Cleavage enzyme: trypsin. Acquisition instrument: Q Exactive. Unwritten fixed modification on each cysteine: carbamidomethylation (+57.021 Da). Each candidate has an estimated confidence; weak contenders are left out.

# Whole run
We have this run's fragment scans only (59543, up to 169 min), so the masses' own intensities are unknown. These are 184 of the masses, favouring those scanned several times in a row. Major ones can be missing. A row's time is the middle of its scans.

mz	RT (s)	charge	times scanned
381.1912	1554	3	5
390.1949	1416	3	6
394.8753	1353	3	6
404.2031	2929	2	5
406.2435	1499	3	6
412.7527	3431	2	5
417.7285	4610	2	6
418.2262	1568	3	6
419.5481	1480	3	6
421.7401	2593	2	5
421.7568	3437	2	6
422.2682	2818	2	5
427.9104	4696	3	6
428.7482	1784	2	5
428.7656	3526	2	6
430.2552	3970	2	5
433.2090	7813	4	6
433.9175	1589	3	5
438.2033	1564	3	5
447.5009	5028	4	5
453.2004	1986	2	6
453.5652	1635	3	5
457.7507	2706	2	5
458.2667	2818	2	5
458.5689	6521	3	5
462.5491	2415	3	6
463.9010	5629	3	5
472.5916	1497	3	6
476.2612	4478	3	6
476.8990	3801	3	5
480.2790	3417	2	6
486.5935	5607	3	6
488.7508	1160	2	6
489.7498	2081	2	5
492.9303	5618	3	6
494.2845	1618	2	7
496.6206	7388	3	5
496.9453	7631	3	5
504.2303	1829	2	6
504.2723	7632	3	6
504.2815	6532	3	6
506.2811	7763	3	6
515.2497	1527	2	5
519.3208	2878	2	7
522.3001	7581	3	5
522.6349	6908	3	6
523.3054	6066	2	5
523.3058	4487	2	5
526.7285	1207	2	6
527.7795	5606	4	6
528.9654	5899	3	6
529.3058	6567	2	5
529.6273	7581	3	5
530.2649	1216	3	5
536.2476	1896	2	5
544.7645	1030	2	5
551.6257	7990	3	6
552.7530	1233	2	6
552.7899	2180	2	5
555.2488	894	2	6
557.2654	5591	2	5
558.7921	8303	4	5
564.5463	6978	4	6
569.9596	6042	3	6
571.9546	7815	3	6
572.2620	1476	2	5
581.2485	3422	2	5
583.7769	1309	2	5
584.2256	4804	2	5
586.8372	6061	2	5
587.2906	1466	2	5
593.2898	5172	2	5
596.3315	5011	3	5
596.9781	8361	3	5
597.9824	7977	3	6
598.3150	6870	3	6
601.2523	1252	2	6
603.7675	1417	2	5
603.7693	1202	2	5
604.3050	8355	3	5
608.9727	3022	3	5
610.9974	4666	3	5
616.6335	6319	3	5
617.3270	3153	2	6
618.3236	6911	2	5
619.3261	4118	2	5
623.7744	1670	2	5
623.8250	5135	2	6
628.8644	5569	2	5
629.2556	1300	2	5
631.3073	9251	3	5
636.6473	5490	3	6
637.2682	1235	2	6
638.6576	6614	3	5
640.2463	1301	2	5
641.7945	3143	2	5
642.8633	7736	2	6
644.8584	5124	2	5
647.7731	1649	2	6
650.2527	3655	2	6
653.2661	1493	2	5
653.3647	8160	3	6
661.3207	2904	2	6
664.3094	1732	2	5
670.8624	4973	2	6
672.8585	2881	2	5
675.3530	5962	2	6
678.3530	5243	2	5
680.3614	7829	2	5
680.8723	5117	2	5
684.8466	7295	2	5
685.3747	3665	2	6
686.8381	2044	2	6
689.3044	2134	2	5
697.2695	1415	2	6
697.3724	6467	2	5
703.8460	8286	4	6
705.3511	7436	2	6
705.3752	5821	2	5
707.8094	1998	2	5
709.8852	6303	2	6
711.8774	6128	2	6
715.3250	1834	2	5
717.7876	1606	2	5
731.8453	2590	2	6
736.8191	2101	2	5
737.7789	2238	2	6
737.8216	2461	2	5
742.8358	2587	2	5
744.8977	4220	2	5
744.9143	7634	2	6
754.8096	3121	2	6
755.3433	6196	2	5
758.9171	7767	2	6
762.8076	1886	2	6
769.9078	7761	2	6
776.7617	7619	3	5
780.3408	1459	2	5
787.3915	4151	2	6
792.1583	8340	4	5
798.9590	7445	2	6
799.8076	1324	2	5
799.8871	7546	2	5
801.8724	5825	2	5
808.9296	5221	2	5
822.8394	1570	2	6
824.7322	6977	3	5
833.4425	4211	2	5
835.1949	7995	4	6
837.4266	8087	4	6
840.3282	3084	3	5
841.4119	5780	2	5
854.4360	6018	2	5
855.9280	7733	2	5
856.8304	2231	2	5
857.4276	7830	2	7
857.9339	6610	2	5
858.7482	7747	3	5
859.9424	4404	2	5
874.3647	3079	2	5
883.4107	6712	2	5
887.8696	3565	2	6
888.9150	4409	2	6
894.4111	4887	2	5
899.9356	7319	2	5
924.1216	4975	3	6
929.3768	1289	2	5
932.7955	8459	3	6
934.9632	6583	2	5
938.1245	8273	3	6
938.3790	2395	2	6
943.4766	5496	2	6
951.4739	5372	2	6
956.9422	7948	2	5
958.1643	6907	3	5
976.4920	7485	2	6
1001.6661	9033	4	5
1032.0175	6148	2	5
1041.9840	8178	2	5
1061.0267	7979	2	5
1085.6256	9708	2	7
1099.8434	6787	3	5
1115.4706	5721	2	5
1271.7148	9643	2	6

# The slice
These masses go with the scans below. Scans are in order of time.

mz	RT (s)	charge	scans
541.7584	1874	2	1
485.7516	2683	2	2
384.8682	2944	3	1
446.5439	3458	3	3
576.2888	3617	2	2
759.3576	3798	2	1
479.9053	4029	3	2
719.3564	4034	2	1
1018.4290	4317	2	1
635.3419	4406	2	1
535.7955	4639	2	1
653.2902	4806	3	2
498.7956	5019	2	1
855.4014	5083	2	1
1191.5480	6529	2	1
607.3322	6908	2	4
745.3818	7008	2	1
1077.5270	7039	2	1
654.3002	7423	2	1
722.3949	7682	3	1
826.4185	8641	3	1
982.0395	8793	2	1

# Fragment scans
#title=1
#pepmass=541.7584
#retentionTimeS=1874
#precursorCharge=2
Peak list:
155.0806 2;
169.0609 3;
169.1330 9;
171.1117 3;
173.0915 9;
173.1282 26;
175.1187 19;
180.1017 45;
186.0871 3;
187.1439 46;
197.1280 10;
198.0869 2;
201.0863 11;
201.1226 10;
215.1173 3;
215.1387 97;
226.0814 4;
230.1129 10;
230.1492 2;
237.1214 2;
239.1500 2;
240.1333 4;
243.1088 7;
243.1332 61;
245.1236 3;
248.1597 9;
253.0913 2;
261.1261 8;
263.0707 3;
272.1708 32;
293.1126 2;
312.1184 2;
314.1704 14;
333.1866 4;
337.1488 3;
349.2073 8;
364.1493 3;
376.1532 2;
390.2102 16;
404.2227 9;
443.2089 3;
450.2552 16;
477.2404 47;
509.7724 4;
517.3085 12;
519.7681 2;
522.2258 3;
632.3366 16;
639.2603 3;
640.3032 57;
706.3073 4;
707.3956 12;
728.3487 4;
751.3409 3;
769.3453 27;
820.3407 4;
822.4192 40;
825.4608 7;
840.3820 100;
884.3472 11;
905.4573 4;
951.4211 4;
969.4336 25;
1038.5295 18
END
Marked peaks: 173.0915 -> int EA-CO, 175.1187 -> y1, 201.0863 -> int EA, 215.1387 -> a2, 243.1332 -> b2, 245.1236 -> y2-NH3, 293.1126 -> int EY, 314.1704 -> b3, 333.1866 -> y3, 364.1493 -> int AEY, 390.2102 -> y4, 443.2089 -> b4, 477.2404 -> y5, 640.3032 -> y6, 751.3409 -> y7-H2O, 769.3453 -> y7, 840.3820 -> y8, 951.4211 -> y9-H2O, 969.4336 -> y9
Ranked matches:
- LEAEYSGASR - firm, 99%

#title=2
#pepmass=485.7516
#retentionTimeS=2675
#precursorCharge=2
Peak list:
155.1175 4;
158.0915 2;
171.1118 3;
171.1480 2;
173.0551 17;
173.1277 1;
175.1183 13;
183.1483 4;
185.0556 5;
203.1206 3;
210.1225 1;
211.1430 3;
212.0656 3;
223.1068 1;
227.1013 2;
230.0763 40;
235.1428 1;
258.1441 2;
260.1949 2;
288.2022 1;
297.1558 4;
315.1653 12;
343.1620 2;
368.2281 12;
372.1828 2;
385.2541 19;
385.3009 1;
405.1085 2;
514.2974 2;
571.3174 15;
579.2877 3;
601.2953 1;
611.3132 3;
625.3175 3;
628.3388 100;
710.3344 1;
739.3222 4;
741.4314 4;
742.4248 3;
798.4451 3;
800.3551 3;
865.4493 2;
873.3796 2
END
Marked peaks: 171.1118 -> int GI, 173.0551 -> b2, 212.0656 -> b3-H2O, 227.1013 -> int EP, 230.0763 -> b3, 288.2022 -> y2, 315.1653 -> a4, 343.1620 -> b4, 368.2281 -> y3-NH3, 385.2541 -> y3, 514.2974 -> y4, 571.3174 -> y5, 611.3132 -> y6-NH3, 628.3388 -> y6, 798.4451 -> y8
Ranked matches:
- DGGIGGEPVR(+14.02) - tentative, 60%

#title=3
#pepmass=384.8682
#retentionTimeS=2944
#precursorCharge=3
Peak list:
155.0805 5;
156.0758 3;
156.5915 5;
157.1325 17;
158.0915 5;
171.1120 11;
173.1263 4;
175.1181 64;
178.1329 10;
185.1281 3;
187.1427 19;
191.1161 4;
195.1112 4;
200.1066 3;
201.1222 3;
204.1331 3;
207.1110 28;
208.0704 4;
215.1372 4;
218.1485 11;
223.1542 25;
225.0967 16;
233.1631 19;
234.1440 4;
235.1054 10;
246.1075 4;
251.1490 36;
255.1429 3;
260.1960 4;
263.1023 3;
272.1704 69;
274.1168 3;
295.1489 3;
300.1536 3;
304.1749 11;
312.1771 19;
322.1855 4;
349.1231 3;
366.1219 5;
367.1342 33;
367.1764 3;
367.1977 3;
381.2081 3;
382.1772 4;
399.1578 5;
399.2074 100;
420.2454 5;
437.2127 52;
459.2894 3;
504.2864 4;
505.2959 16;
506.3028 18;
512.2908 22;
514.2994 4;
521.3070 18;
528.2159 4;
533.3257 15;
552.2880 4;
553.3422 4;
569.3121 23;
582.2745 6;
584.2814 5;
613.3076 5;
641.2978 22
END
Marked peaks: 156.5915 -> y2^2, 157.1325 -> int LA-CO, 158.0915 -> y1-NH3, 171.1120 -> int GL, 173.1263 -> int LS-CO, 175.1181 -> y1, 185.1281 -> int LA, 200.1066 -> y3^2, 201.1222 -> int LS, 223.1542 -> a2, 225.0967 -> int SH, 235.1054 -> int DF-CO, 251.1490 -> b2, 263.1023 -> int DF, 295.1489 -> y2-NH3, 300.1536 -> int LAD, 304.1749 -> b3-H2O, 312.1771 -> y2, 322.1855 -> b3, 382.1772 -> y3-NH3, 399.2074 -> y3, 437.2127 -> b4, 512.2908 -> y4, 552.2880 -> y5-NH3, 569.3121 -> y5, 584.2814 -> b5, 613.3076 -> a6, 641.2978 -> b6
Ranked matches:
- HLADFGLSHR - firm, 99%

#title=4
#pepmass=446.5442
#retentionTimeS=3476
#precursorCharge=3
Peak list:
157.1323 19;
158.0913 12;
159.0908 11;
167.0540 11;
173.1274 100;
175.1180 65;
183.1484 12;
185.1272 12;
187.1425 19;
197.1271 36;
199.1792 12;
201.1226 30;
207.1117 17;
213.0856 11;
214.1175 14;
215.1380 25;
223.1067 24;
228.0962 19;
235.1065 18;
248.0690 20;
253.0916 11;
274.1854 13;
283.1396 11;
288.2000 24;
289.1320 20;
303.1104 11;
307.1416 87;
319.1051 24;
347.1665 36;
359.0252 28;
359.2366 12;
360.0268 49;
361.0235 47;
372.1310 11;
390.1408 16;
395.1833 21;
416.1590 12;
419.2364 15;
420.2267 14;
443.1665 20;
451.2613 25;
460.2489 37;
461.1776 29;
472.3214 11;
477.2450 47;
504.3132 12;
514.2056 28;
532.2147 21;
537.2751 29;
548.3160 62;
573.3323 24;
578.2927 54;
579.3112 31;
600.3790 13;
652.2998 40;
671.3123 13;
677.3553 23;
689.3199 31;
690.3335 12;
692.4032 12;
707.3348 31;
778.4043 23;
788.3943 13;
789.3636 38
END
Marked peaks: 214.1175 -> int AAA, 248.0690 -> b2, 289.1320 -> y2-H2O, 303.1104 -> int CAA, 307.1416 -> y2, 319.1051 -> b3, 347.1665 -> y6^2, 372.1310 -> b4-H2O, 390.1408 -> b4, 420.2267 -> y3, 443.1665 -> b5-H2O, 461.1776 -> b5, 477.2450 -> y4, 514.2056 -> b6-H2O, 532.2147 -> b6, 578.2927 -> y5, 788.3943 -> y7-H2O
Ranked matches:
- SCAAAAIDTGLCK - firm, 99%

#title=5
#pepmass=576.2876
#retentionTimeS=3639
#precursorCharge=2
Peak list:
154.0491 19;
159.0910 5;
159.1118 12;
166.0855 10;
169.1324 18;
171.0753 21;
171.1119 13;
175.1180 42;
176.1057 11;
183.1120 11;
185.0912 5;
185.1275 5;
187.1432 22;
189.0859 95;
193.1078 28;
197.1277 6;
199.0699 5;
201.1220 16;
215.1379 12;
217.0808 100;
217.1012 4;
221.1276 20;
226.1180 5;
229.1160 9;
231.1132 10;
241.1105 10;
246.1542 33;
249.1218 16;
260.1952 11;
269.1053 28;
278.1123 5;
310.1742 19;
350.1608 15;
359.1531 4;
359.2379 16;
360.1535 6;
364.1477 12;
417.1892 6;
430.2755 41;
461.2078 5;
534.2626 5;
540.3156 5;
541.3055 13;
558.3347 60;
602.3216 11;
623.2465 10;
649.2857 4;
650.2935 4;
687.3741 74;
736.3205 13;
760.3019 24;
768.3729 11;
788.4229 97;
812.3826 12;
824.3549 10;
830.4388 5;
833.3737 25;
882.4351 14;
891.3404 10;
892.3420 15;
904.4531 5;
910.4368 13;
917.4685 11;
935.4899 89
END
Marked peaks: 175.1180 -> y1, 185.1275 -> int AL, 189.0859 -> a2, 199.0699 -> b2-H2O, 217.0808 -> b2, 221.1276 -> int FT-CO, 231.1132 -> int FT-H2O, 246.1542 -> y2, 249.1218 -> int FT, 359.1531 -> int TEQ, 359.2379 -> y3, 364.1477 -> b3, 430.2755 -> y4, 541.3055 -> y5-NH3, 558.3347 -> y5, 687.3741 -> y6, 788.4229 -> y7, 935.4899 -> y8
Ranked matches:
- SEFTEQALAR - firm, 99%

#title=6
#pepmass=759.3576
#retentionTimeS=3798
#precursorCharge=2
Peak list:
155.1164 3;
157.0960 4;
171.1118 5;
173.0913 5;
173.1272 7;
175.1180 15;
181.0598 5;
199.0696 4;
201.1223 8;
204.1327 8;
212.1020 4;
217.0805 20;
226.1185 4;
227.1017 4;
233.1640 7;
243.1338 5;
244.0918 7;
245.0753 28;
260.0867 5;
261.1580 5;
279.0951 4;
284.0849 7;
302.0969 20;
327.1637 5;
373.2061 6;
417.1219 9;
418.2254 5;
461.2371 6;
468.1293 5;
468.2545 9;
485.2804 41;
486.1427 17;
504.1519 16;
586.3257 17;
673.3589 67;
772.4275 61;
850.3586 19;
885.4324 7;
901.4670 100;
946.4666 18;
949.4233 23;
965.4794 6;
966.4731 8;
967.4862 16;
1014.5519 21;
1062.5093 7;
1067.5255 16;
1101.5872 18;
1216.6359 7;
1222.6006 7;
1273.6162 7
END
Marked peaks: 157.0960 -> int GV, 173.1272 -> int SI-CO, 175.1180 -> y1, 201.1223 -> int SI, 212.1020 -> int PGG, 217.0805 -> a2, 243.1338 -> int IE, 245.0753 -> b2, 260.0867 -> int GDS, 284.0849 -> b3-H2O, 302.0969 -> b3, 417.1219 -> b4, 468.2545 -> y5-NH3, 485.2804 -> y5, 486.1427 -> b5-H2O, 504.1519 -> b5, 586.3257 -> y6, 673.3589 -> y7, 772.4275 -> y8, 901.4670 -> y9, 1014.5519 -> y10, 1101.5872 -> y11
Ranked matches:
- DEGDSIEVSTPGGVR - firm, 99%

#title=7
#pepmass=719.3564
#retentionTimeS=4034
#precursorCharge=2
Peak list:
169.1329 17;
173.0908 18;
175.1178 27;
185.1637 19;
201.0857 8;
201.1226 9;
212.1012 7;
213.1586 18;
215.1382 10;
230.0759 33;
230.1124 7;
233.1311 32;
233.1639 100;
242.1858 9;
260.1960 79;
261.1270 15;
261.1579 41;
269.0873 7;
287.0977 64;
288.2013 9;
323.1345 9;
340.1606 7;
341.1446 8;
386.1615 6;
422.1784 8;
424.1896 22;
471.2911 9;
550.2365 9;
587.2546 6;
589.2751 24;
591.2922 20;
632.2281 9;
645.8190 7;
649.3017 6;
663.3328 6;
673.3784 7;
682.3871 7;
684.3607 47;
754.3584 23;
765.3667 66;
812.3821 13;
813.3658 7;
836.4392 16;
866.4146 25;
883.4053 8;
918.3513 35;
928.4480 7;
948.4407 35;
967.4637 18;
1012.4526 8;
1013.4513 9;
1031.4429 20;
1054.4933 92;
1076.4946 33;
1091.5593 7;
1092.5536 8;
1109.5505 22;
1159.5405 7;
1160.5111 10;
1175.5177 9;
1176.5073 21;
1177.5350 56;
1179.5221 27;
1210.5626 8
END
Marked peaks: 212.1012 -> int TGA-H2O, 230.1124 -> int TGA, 233.1639 -> a2, 242.1858 -> y2-H2O, 260.1960 -> y2, 261.1579 -> b2, 589.2751 -> y11^2, 591.2922 -> y5, 645.8190 -> y12^2, 754.3584 -> y6, 948.4407 -> b9, 1076.4946 -> y10, 1159.5405 -> y11-H2O, 1160.5111 -> b11-H2O, 1177.5350 -> y11
Ranked matches:
- FLTGAGHYTDDIK - firm, 99%

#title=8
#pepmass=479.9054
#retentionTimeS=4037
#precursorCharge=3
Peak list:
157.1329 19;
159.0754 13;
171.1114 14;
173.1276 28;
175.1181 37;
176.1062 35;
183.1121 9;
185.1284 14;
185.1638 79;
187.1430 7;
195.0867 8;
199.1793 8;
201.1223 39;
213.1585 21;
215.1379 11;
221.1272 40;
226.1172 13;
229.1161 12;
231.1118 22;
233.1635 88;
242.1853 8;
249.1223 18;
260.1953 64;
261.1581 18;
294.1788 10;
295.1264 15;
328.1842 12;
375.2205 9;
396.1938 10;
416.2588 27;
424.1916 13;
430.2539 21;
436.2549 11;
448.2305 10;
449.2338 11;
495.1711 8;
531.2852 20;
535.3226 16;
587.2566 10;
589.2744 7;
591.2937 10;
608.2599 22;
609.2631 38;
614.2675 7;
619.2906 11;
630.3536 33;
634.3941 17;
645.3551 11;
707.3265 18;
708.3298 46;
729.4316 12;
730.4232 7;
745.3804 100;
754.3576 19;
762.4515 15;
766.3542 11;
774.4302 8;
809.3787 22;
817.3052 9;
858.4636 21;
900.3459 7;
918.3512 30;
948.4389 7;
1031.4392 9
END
The same neutral mass as scan 7, in a different charge state and at about the same time. Shared peaks include that scan's b2, y2, y5, y6 and y11^2.
Marked peaks: 233.1635 -> a2, 242.1853 -> y2-H2O, 260.1953 -> y2, 261.1581 -> b2, 375.2205 -> y3, 589.2744 -> y11^2, 591.2937 -> y5, 754.3576 -> y6
Ranked matches:
- FLTGAGHYTDDIK - firm, 99%

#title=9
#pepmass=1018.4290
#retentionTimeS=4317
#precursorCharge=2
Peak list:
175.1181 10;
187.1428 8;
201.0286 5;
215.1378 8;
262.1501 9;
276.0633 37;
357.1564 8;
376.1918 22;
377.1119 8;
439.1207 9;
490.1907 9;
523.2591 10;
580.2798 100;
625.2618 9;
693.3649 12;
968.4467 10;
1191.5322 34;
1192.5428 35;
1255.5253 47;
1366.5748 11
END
Marked peaks: 175.1181 -> y1, 187.1428 -> a2, 215.1378 -> b2, 262.1501 -> y2, 276.0633 -> int CD, 357.1564 -> b3-H2O, 376.1918 -> y3, 377.1119 -> int TCD, 490.1907 -> b4, 523.2591 -> y4, 580.2798 -> y5, 693.3649 -> y6, 968.4467 -> y8, 1191.5322 -> y11-CH4SO, 1192.5428 -> y11-CH4SO M+1, 1255.5253 -> y11, 1366.5748 -> y12-NH3
Ranked matches:
- LTCDYQGDDM(+15.99)QIGFNSR - firm, 99%

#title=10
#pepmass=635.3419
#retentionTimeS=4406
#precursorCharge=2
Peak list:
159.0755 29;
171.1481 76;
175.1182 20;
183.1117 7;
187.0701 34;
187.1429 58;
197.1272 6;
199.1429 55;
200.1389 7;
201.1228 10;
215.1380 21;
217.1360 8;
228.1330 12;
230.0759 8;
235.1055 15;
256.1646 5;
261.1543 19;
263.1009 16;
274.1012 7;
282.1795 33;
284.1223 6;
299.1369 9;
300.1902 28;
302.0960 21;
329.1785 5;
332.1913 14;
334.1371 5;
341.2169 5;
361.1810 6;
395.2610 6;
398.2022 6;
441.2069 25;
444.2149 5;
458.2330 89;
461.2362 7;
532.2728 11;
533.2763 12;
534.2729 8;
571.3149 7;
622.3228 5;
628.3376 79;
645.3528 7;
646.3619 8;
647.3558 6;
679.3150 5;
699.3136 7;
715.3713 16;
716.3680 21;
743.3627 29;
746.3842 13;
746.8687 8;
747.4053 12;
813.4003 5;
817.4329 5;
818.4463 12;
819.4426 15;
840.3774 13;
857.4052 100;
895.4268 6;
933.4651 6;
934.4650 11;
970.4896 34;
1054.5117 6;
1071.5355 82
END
Marked peaks: 159.0755 -> int GE-CO, 171.1481 -> a2, 175.1182 -> y1, 183.1117 -> int VT-H2O, 187.0701 -> int GE, 187.1429 -> int TL-CO, 197.1272 -> int TL-H2O, 199.1429 -> b2, 200.1389 -> int LN-CO, 201.1228 -> int VT, 215.1380 -> int TL, 228.1330 -> int LN, 230.0759 -> int ND, 282.1795 -> b3-H2O, 284.1223 -> int PGE, 300.1902 -> b3, 329.1785 -> int TLN, 361.1810 -> y3, 395.2610 -> b4-H2O, 441.2069 -> y4-NH3, 458.2330 -> y4, 571.3149 -> y5, 628.3376 -> y6, 743.3627 -> y7, 840.3774 -> y8-NH3, 857.4052 -> y8, 970.4896 -> y9, 1054.5117 -> y10-NH3, 1071.5355 -> y10
Ranked matches:
- VVTLNDGLPGER - firm, 99%

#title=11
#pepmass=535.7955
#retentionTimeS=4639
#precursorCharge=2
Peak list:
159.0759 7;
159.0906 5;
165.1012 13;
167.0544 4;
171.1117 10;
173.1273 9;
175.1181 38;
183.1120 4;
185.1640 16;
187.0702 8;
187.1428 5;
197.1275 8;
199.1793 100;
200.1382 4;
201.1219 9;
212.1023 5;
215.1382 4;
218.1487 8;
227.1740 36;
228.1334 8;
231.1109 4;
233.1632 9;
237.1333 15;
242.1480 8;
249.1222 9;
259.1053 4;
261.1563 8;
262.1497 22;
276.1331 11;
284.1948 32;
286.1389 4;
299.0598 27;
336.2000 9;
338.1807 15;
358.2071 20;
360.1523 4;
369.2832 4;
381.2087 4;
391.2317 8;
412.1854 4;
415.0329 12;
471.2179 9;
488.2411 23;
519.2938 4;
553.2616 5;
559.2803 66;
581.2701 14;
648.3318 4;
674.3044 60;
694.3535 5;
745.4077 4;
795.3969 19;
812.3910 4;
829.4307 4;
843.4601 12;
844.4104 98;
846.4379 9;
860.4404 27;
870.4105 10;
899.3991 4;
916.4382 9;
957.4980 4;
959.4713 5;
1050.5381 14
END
Marked peaks: 159.0759 -> int DA-CO, 171.1117 -> int LG, 175.1181 -> y1, 187.0702 -> int DA, 199.1793 -> a2, 227.1740 -> b2, 262.1497 -> y2, 284.1948 -> b3, 286.1389 -> int GID, 471.2179 -> y4-NH3, 488.2411 -> y4, 559.2803 -> y5, 674.3044 -> y6, 844.4104 -> y8, 957.4980 -> y9
Ranked matches:
- LLGIDAPESR - firm, 99%

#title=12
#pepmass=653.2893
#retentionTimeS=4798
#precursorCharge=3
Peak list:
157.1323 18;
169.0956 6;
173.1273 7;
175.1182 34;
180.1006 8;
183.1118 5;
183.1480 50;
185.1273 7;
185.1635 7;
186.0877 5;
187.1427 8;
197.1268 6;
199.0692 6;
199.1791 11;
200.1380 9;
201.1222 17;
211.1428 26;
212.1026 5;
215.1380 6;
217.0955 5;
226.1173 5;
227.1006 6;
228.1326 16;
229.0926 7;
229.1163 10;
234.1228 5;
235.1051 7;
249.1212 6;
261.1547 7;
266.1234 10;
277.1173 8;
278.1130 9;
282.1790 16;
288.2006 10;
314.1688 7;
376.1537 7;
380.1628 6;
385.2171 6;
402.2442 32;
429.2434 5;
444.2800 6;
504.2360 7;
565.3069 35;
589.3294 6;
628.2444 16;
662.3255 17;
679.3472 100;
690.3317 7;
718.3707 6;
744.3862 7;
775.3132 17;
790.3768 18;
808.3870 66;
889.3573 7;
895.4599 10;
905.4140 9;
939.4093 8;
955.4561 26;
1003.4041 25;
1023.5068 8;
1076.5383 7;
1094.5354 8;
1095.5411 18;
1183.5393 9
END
Marked peaks: 175.1182 -> y1, 200.1380 -> int NI-CO, 228.1326 -> int NI, 229.0926 -> int GGN, 249.1212 -> int TF, 266.1234 -> b3, 277.1173 -> int FE, 278.1130 -> int NY, 288.2006 -> y2, 380.1628 -> b4, 385.2171 -> y3-NH3, 402.2442 -> y3, 565.3069 -> y4, 628.2444 -> b6, 662.3255 -> y5-NH3, 679.3472 -> y5, 775.3132 -> b7, 790.3768 -> y6-H2O, 808.3870 -> y6, 889.3573 -> b9, 955.4561 -> y7, 1003.4041 -> b10, 1183.5393 -> y10
Ranked matches:
- GAHNM(+15.99)TFGGNFENYNIR - firm, 99%

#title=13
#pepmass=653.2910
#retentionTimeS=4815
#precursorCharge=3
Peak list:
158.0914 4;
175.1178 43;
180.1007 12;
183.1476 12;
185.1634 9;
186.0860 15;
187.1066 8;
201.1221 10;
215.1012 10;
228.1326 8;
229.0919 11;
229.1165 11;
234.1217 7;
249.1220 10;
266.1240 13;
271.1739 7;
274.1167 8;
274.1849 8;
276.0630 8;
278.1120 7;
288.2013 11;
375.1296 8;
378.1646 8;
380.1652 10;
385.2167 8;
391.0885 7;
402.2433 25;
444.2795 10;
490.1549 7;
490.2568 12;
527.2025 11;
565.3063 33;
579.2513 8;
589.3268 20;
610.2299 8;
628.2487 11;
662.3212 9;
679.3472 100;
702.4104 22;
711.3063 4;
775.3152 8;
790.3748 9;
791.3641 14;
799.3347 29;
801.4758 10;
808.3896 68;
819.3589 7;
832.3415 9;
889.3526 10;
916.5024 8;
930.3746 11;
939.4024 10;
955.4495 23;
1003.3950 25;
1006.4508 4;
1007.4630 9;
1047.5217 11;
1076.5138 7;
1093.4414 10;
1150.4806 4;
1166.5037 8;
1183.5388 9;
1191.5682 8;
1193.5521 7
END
Same precursor as scan 12 and at about the same time. Recurring here: scan 12's y1, y2, y3, y4, y5, y6, y7 and y10.
Marked peaks: 158.0914 -> y1-NH3, 175.1178 -> y1, 228.1326 -> int NI, 229.0919 -> int GGN, 249.1220 -> int TF, 266.1240 -> b3, 271.1739 -> y2-NH3, 278.1120 -> int NY, 288.2013 -> y2, 380.1652 -> b4, 385.2167 -> y3-NH3, 402.2433 -> y3, 527.2025 -> b5, 565.3063 -> y4, 610.2299 -> b6-H2O, 628.2487 -> b6, 662.3212 -> y5-NH3, 679.3472 -> y5, 775.3152 -> b7, 790.3748 -> y6-H2O, 791.3641 -> y6-NH3, 808.3896 -> y6, 832.3415 -> b8, 889.3526 -> b9, 939.4024 -> b10-CH4SO, 955.4495 -> y7, 1003.3950 -> b10, 1150.4806 -> b11, 1166.5037 -> y10-NH3, 1183.5388 -> y10
Ranked matches:
- GAHNM(+15.99)TFGGNFENYNIR - firm, 99%

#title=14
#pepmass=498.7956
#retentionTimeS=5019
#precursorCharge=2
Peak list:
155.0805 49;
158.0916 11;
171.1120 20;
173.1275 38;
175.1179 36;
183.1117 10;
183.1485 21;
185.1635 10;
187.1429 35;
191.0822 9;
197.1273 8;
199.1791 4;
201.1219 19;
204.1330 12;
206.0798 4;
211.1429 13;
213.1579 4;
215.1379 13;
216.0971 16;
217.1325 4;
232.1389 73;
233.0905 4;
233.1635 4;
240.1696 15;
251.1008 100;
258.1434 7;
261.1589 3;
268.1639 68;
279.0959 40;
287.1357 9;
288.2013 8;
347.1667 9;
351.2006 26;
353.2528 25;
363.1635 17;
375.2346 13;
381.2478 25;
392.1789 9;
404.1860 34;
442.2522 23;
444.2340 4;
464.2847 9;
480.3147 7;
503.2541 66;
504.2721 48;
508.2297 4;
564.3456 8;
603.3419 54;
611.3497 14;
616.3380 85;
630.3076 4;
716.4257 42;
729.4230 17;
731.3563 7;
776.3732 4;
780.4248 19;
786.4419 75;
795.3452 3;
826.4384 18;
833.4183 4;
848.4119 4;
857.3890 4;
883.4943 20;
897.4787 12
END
Marked peaks: 155.0805 -> int PG, 158.0916 -> y1-NH3, 171.1120 -> int GI, 175.1179 -> y1, 183.1485 -> a2, 185.1635 -> int LV-CO, 211.1429 -> b2, 213.1579 -> int LV, 232.1389 -> y2, 240.1696 -> a3, 268.1639 -> b3, 347.1667 -> y3, 353.2528 -> a4, 381.2478 -> b4, 404.1860 -> y4, 442.2522 -> y9^2, 480.3147 -> int PGILV, 503.2541 -> y5, 616.3380 -> y6, 729.4230 -> y7, 786.4419 -> y8, 883.4943 -> y9
Ranked matches:
- LPGILVGDGR - firm, 99%

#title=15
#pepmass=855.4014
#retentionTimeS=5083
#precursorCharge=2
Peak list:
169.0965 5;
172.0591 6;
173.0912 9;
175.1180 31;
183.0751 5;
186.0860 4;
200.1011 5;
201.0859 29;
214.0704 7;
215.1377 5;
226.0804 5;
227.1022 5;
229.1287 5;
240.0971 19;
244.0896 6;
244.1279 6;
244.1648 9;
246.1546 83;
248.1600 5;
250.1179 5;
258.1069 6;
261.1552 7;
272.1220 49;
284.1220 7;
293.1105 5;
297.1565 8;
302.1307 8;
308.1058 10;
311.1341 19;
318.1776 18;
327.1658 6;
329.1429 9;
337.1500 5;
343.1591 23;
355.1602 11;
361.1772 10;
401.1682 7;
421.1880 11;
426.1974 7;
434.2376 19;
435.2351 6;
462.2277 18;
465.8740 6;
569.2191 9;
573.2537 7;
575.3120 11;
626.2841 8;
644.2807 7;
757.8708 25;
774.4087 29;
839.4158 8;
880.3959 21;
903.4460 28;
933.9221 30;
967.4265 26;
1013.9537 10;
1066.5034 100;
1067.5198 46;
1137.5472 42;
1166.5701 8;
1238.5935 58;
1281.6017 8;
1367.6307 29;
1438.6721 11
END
Marked peaks: 173.0912 -> int TA, 175.1180 -> y1, 183.0751 -> int AE-H2O, 200.1011 -> int QA, 201.0859 -> int AE, 215.1377 -> int LT, 229.1287 -> y2-NH3, 240.0971 -> int EQ-H2O, 244.1279 -> a3, 246.1546 -> y2, 258.1069 -> int EQ, 272.1220 -> b3, 284.1220 -> int AET-H2O, 293.1105 -> int YE, 302.1307 -> int AET, 311.1341 -> int EQA-H2O, 329.1429 -> int EQA, 343.1591 -> b4, 361.1772 -> y3, 462.2277 -> y4, 573.2537 -> b6, 575.3120 -> y5, 644.2807 -> b7, 774.4087 -> y7, 903.4460 -> y8, 1066.5034 -> y9, 1137.5472 -> y10, 1238.5935 -> y11, 1367.6307 -> y12, 1438.6721 -> y13
Ranked matches:
- AAEAETAYEQALTDAR - firm, 98%

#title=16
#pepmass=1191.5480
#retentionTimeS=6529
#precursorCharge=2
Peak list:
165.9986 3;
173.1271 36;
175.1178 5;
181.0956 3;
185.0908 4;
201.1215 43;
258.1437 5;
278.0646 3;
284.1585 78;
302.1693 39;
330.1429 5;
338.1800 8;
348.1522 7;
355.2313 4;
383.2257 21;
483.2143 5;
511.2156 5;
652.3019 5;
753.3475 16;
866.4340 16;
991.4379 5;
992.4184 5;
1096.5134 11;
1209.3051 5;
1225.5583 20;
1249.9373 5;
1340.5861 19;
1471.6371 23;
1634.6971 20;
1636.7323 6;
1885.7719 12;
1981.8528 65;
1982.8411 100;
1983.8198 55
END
Marked peaks: 173.1271 -> a2, 175.1178 -> y1, 185.0908 -> int PS, 201.1215 -> b2, 284.1585 -> b3-H2O, 302.1693 -> b3, 330.1429 -> int PSY-H2O, 338.1800 -> y2, 348.1522 -> int PSY, 383.2257 -> b4-H2O, 511.2156 -> int PSYY, 652.3019 -> y5, 753.3475 -> y6, 866.4340 -> y7, 991.4379 -> y16^2, 1096.5134 -> y9, 1225.5583 -> y10, 1340.5861 -> y11, 1471.6371 -> y12, 1634.6971 -> y13, 1981.8528 -> y16, 1982.8411 -> y16 M+1
Ranked matches:
- TVTVPSYYMDETEITNAEYR - firm, 99%

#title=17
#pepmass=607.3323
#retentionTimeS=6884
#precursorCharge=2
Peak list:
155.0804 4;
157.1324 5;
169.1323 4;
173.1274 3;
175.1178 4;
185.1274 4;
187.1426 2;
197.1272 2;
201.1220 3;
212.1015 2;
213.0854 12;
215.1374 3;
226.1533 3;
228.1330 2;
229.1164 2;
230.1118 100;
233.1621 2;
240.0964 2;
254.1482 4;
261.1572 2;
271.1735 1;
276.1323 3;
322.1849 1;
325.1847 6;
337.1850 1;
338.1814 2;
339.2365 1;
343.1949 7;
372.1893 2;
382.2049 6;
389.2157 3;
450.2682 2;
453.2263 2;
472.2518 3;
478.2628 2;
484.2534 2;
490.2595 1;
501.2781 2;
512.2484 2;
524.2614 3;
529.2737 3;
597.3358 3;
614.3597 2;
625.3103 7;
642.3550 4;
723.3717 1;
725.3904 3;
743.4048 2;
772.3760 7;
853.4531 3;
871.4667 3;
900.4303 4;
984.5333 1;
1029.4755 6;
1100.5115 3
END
Marked peaks: 155.0804 -> b2, 169.1323 -> int PV-CO, 187.1426 -> int IT-CO, 197.1272 -> int PV, 212.1015 -> y2-H2O, 213.0854 -> y2-NH3, 215.1374 -> int IT, 226.1533 -> a3, 228.1330 -> int VQ, 230.1118 -> y2, 233.1621 -> int FI-CO, 254.1482 -> b3, 261.1572 -> int FI, 276.1323 -> int QF, 325.1847 -> y3-H2O, 343.1949 -> y3, 382.2049 -> b4, 389.2157 -> int QFI, 472.2518 -> int PVQF, 490.2595 -> int QFIT, 501.2781 -> a5, 512.2484 -> b5-NH3, 529.2737 -> b5, 614.3597 -> a6, 642.3550 -> b6, 725.3904 -> b7-H2O, 743.4048 -> b7, 853.4531 -> b8-H2O, 871.4667 -> b8, 984.5333 -> b9
Ranked matches:
- GPVQFITQIPN - firm, 99%

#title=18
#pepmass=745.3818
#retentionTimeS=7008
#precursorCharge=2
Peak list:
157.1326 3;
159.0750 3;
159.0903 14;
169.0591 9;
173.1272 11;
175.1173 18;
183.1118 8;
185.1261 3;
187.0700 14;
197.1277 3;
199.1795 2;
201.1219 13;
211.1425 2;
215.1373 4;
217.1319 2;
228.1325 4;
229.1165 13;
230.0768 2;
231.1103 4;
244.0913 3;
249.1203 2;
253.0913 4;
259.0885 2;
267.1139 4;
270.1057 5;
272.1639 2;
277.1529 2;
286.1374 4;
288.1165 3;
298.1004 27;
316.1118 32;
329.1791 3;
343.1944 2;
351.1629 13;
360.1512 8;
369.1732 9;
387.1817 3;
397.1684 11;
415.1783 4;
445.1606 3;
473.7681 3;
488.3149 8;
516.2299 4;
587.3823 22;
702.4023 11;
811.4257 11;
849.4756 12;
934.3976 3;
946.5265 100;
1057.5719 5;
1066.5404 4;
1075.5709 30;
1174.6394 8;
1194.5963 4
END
Marked peaks: 159.0750 -> a2, 169.0591 -> b2-H2O, 173.1272 -> int SI-CO, 175.1173 -> y1, 183.1118 -> int SI-H2O, 187.0700 -> b2, 201.1219 -> int SI, 229.1165 -> int EV, 286.1374 -> int GEV, 288.1165 -> a3, 298.1004 -> b3-H2O, 316.1118 -> b3, 343.1944 -> y6-NH3^2, 360.1512 -> int PFD, 387.1817 -> a4, 397.1684 -> b4-H2O, 415.1783 -> b4, 473.7681 -> y8^2, 488.3149 -> y4, 587.3823 -> y5, 702.4023 -> y6, 849.4756 -> y7, 946.5265 -> y8, 1075.5709 -> y9, 1174.6394 -> y10
Ranked matches:
- EGEVEPFDVSIIR - firm, 99%

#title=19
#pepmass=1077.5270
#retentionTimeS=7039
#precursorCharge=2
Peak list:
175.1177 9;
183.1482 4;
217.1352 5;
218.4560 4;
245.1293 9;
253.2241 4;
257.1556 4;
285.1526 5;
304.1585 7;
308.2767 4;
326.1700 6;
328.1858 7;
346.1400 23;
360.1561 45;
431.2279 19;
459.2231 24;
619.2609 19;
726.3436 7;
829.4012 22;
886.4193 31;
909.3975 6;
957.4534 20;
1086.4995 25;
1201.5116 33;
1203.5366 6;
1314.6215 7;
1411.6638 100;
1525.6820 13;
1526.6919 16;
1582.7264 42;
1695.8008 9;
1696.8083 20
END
Marked peaks: 175.1177 -> y1, 217.1352 -> a2, 245.1293 -> b2, 285.1526 -> int LGN, 304.1585 -> y2, 326.1700 -> int PID, 328.1858 -> int DVL, 346.1400 -> int MDV, 360.1561 -> b3, 431.2279 -> a4, 459.2231 -> b4, 619.2609 -> y5, 726.3436 -> b7-NH3, 829.4012 -> y7, 886.4193 -> y8, 957.4534 -> y9, 1086.4995 -> y10, 1201.5116 -> y11, 1314.6215 -> y12, 1411.6638 -> y13, 1525.6820 -> y14, 1526.6919 -> y14 M+1, 1582.7264 -> y15, 1695.8008 -> y16
Ranked matches:
- IMDVLGNPIDEAGPIGEEER - firm, 99%

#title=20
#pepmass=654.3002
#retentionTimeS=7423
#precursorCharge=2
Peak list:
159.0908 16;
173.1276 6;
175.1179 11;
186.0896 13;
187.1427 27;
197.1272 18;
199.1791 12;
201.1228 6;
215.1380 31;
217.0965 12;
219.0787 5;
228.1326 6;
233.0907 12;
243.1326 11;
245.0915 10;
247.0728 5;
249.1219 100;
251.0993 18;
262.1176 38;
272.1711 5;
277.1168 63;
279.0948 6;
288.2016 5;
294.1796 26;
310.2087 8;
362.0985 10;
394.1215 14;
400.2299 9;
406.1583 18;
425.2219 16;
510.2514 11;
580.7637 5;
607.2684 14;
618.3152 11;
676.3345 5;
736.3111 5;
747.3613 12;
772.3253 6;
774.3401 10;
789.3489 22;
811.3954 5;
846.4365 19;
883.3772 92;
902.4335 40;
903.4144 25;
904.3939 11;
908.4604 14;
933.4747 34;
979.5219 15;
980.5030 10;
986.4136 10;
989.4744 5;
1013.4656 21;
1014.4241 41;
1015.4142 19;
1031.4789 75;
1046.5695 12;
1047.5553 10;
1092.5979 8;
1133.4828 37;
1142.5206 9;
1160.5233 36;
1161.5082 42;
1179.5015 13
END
Marked peaks: 215.1380 -> int EL-CO, 228.1326 -> int LN, 243.1326 -> int EL, 249.1219 -> a2, 251.0993 -> int D(+21.98)L, 277.1168 -> b2, 294.1796 -> y2, 406.1583 -> b3, 580.7637 -> y9^2, 772.3253 -> y6-NH3, 789.3489 -> y6, 902.4335 -> y7, 1013.4656 -> y8-H2O, 1014.4241 -> b8, 1031.4789 -> y8, 1142.5206 -> y9-H2O, 1160.5233 -> y9
Ranked matches:
- FEELNMDLFK and a sodium ion in place of a proton (+21.982 Da), position not fixed by the fragments - good, 90%

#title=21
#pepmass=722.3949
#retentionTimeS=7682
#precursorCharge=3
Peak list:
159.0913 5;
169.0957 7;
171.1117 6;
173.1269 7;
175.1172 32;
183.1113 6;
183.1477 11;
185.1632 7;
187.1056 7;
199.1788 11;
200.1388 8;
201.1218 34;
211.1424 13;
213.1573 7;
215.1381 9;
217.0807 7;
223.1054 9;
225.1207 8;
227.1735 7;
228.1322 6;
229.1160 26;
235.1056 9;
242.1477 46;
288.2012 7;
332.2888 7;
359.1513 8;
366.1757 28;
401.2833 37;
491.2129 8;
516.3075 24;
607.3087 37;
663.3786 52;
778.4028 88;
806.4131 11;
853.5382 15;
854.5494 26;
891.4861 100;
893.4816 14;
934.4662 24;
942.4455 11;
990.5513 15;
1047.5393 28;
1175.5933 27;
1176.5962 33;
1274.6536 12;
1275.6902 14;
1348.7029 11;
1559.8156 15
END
Marked peaks: 175.1172 -> y1, 183.1477 -> int PI-CO, 185.1632 -> int VI-CO, 199.1788 -> int LI-CO, 200.1388 -> int QV-CO, 201.1218 -> int VE-CO, 211.1424 -> int PI, 213.1573 -> int VI, 215.1381 -> int IT, 225.1207 -> b2-NH3, 227.1735 -> int LI, 228.1322 -> int QV, 229.1160 -> int VE, 242.1477 -> b2, 288.2012 -> y2, 359.1513 -> int TEQ, 366.1757 -> int VEH, 401.2833 -> y3, 491.2129 -> int IDFD, 516.3075 -> y4, 607.3087 -> b5, 663.3786 -> y5, 778.4028 -> y6, 891.4861 -> y7, 990.5513 -> y8, 1047.5393 -> b9, 1175.5933 -> b10, 1176.5962 -> b10 M+1, 1274.6536 -> b11, 1348.7029 -> y11
Ranked matches:
- IQVEHPITEQVIDFDLIR - firm, 99%

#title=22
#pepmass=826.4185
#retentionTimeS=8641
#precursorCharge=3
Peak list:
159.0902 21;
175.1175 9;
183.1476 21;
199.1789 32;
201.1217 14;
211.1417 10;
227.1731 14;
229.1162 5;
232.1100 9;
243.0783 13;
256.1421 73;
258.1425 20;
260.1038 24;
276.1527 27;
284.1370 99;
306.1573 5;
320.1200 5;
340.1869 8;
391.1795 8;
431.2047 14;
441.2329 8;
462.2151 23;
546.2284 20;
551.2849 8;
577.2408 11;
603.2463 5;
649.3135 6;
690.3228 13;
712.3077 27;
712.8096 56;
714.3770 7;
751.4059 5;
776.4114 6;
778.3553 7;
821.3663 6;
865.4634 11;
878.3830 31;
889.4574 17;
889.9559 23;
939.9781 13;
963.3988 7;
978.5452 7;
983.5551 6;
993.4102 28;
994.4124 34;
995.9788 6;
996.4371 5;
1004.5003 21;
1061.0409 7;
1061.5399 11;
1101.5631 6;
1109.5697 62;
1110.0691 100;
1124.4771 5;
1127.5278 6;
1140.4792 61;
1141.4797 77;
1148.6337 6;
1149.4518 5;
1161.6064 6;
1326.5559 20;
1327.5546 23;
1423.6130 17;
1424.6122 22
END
Marked peaks: 175.1175 -> y1, 232.1100 -> a2, 260.1038 -> b2, 276.1527 -> y5^2, 551.2849 -> y5, 751.4059 -> y7, 889.4574 -> y17^2, 889.9559 -> y17^2 M+1, 939.9781 -> y18^2, 995.9788 -> y19-NH3^2, 1004.5003 -> y19^2, 1061.0409 -> y20^2, 1061.5399 -> y20^2 M+1, 1109.5697 -> y21^2, 1110.0691 -> y21^2 M+1, 1148.6337 -> y11
Ranked matches:
- VCPIETPEGPNIGLINSLASFAR plus a sodium ion in place of a proton (+21.982 Da), site not determined - good, 90%

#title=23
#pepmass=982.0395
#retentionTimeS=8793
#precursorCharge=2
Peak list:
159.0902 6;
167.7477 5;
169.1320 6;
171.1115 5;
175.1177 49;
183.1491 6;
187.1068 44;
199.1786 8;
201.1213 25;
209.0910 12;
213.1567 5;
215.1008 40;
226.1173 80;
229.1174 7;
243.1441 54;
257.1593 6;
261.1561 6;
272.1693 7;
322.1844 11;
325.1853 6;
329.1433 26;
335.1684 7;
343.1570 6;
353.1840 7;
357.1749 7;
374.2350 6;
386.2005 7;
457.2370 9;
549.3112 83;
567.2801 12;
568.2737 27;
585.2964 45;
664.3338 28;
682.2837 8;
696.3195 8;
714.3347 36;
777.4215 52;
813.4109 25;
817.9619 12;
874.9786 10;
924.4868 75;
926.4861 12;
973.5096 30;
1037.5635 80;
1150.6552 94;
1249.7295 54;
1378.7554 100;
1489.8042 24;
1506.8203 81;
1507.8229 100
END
Marked peaks: 175.1177 -> y1, 187.1068 -> a2, 201.1213 -> int EV-CO, 213.1567 -> int VL, 215.1008 -> b2, 229.1174 -> int EV, 243.1441 -> int NK, 257.1593 -> int KQ, 261.1561 -> int LF, 322.1844 -> y2, 329.1433 -> b3, 343.1570 -> int IDN, 357.1749 -> int QEV, 386.2005 -> int KQE, 457.2370 -> b4, 549.3112 -> y4, 567.2801 -> b5-H2O, 568.2737 -> b5-NH3, 585.2964 -> b5, 664.3338 -> y5, 696.3195 -> b6-H2O, 714.3347 -> b6, 777.4215 -> y6, 813.4109 -> b7, 817.9619 -> y13^2, 874.9786 -> y14^2, 924.4868 -> y7, 926.4861 -> b8, 973.5096 -> prec-NH3^2, 1037.5635 -> y8, 1150.6552 -> y9, 1249.7295 -> y10, 1378.7554 -> y11, 1489.8042 -> y12-NH3, 1506.8203 -> y12, 1507.8229 -> y12 M+1
Ranked matches:
- DVNKQEVLLFIDNIFR - firm, 99%

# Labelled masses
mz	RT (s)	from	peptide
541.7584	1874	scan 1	LEAEYSGASR
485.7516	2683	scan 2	DGGIGGEPVR(+14.02) (uncertain)
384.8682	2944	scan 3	HLADFGLSHR
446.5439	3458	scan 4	SCAAAAIDTGLCK
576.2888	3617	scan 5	SEFTEQALAR
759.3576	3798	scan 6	DEGDSIEVSTPGGVR
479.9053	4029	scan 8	FLTGAGHYTDDIK
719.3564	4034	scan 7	FLTGAGHYTDDIK
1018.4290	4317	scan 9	LTCDYQGDDM(+15.99)QIGFNSR
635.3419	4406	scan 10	VVTLNDGLPGER
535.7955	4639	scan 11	LLGIDAPESR
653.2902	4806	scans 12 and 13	GAHNM(+15.99)TFGGNFENYNIR
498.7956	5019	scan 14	LPGILVGDGR
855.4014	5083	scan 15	AAEAETAYEQALTDAR
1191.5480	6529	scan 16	TVTVPSYYMDETEITNAEYR
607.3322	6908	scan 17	GPVQFITQIPN
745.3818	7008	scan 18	EGEVEPFDVSIIR
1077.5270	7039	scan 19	IMDVLGNPIDEAGPIGEEER
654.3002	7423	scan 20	FEELNMDLFK plus a sodium ion in place of a proton (+21.982 Da), site not determined
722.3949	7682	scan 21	IQVEHPITEQVIDFDLIR
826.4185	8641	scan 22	VCPIETPEGPNIGLINSLASFAR + a sodium ion in place of a proton (+21.982 Da) (site open)
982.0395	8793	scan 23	DVNKQEVLLFIDNIFR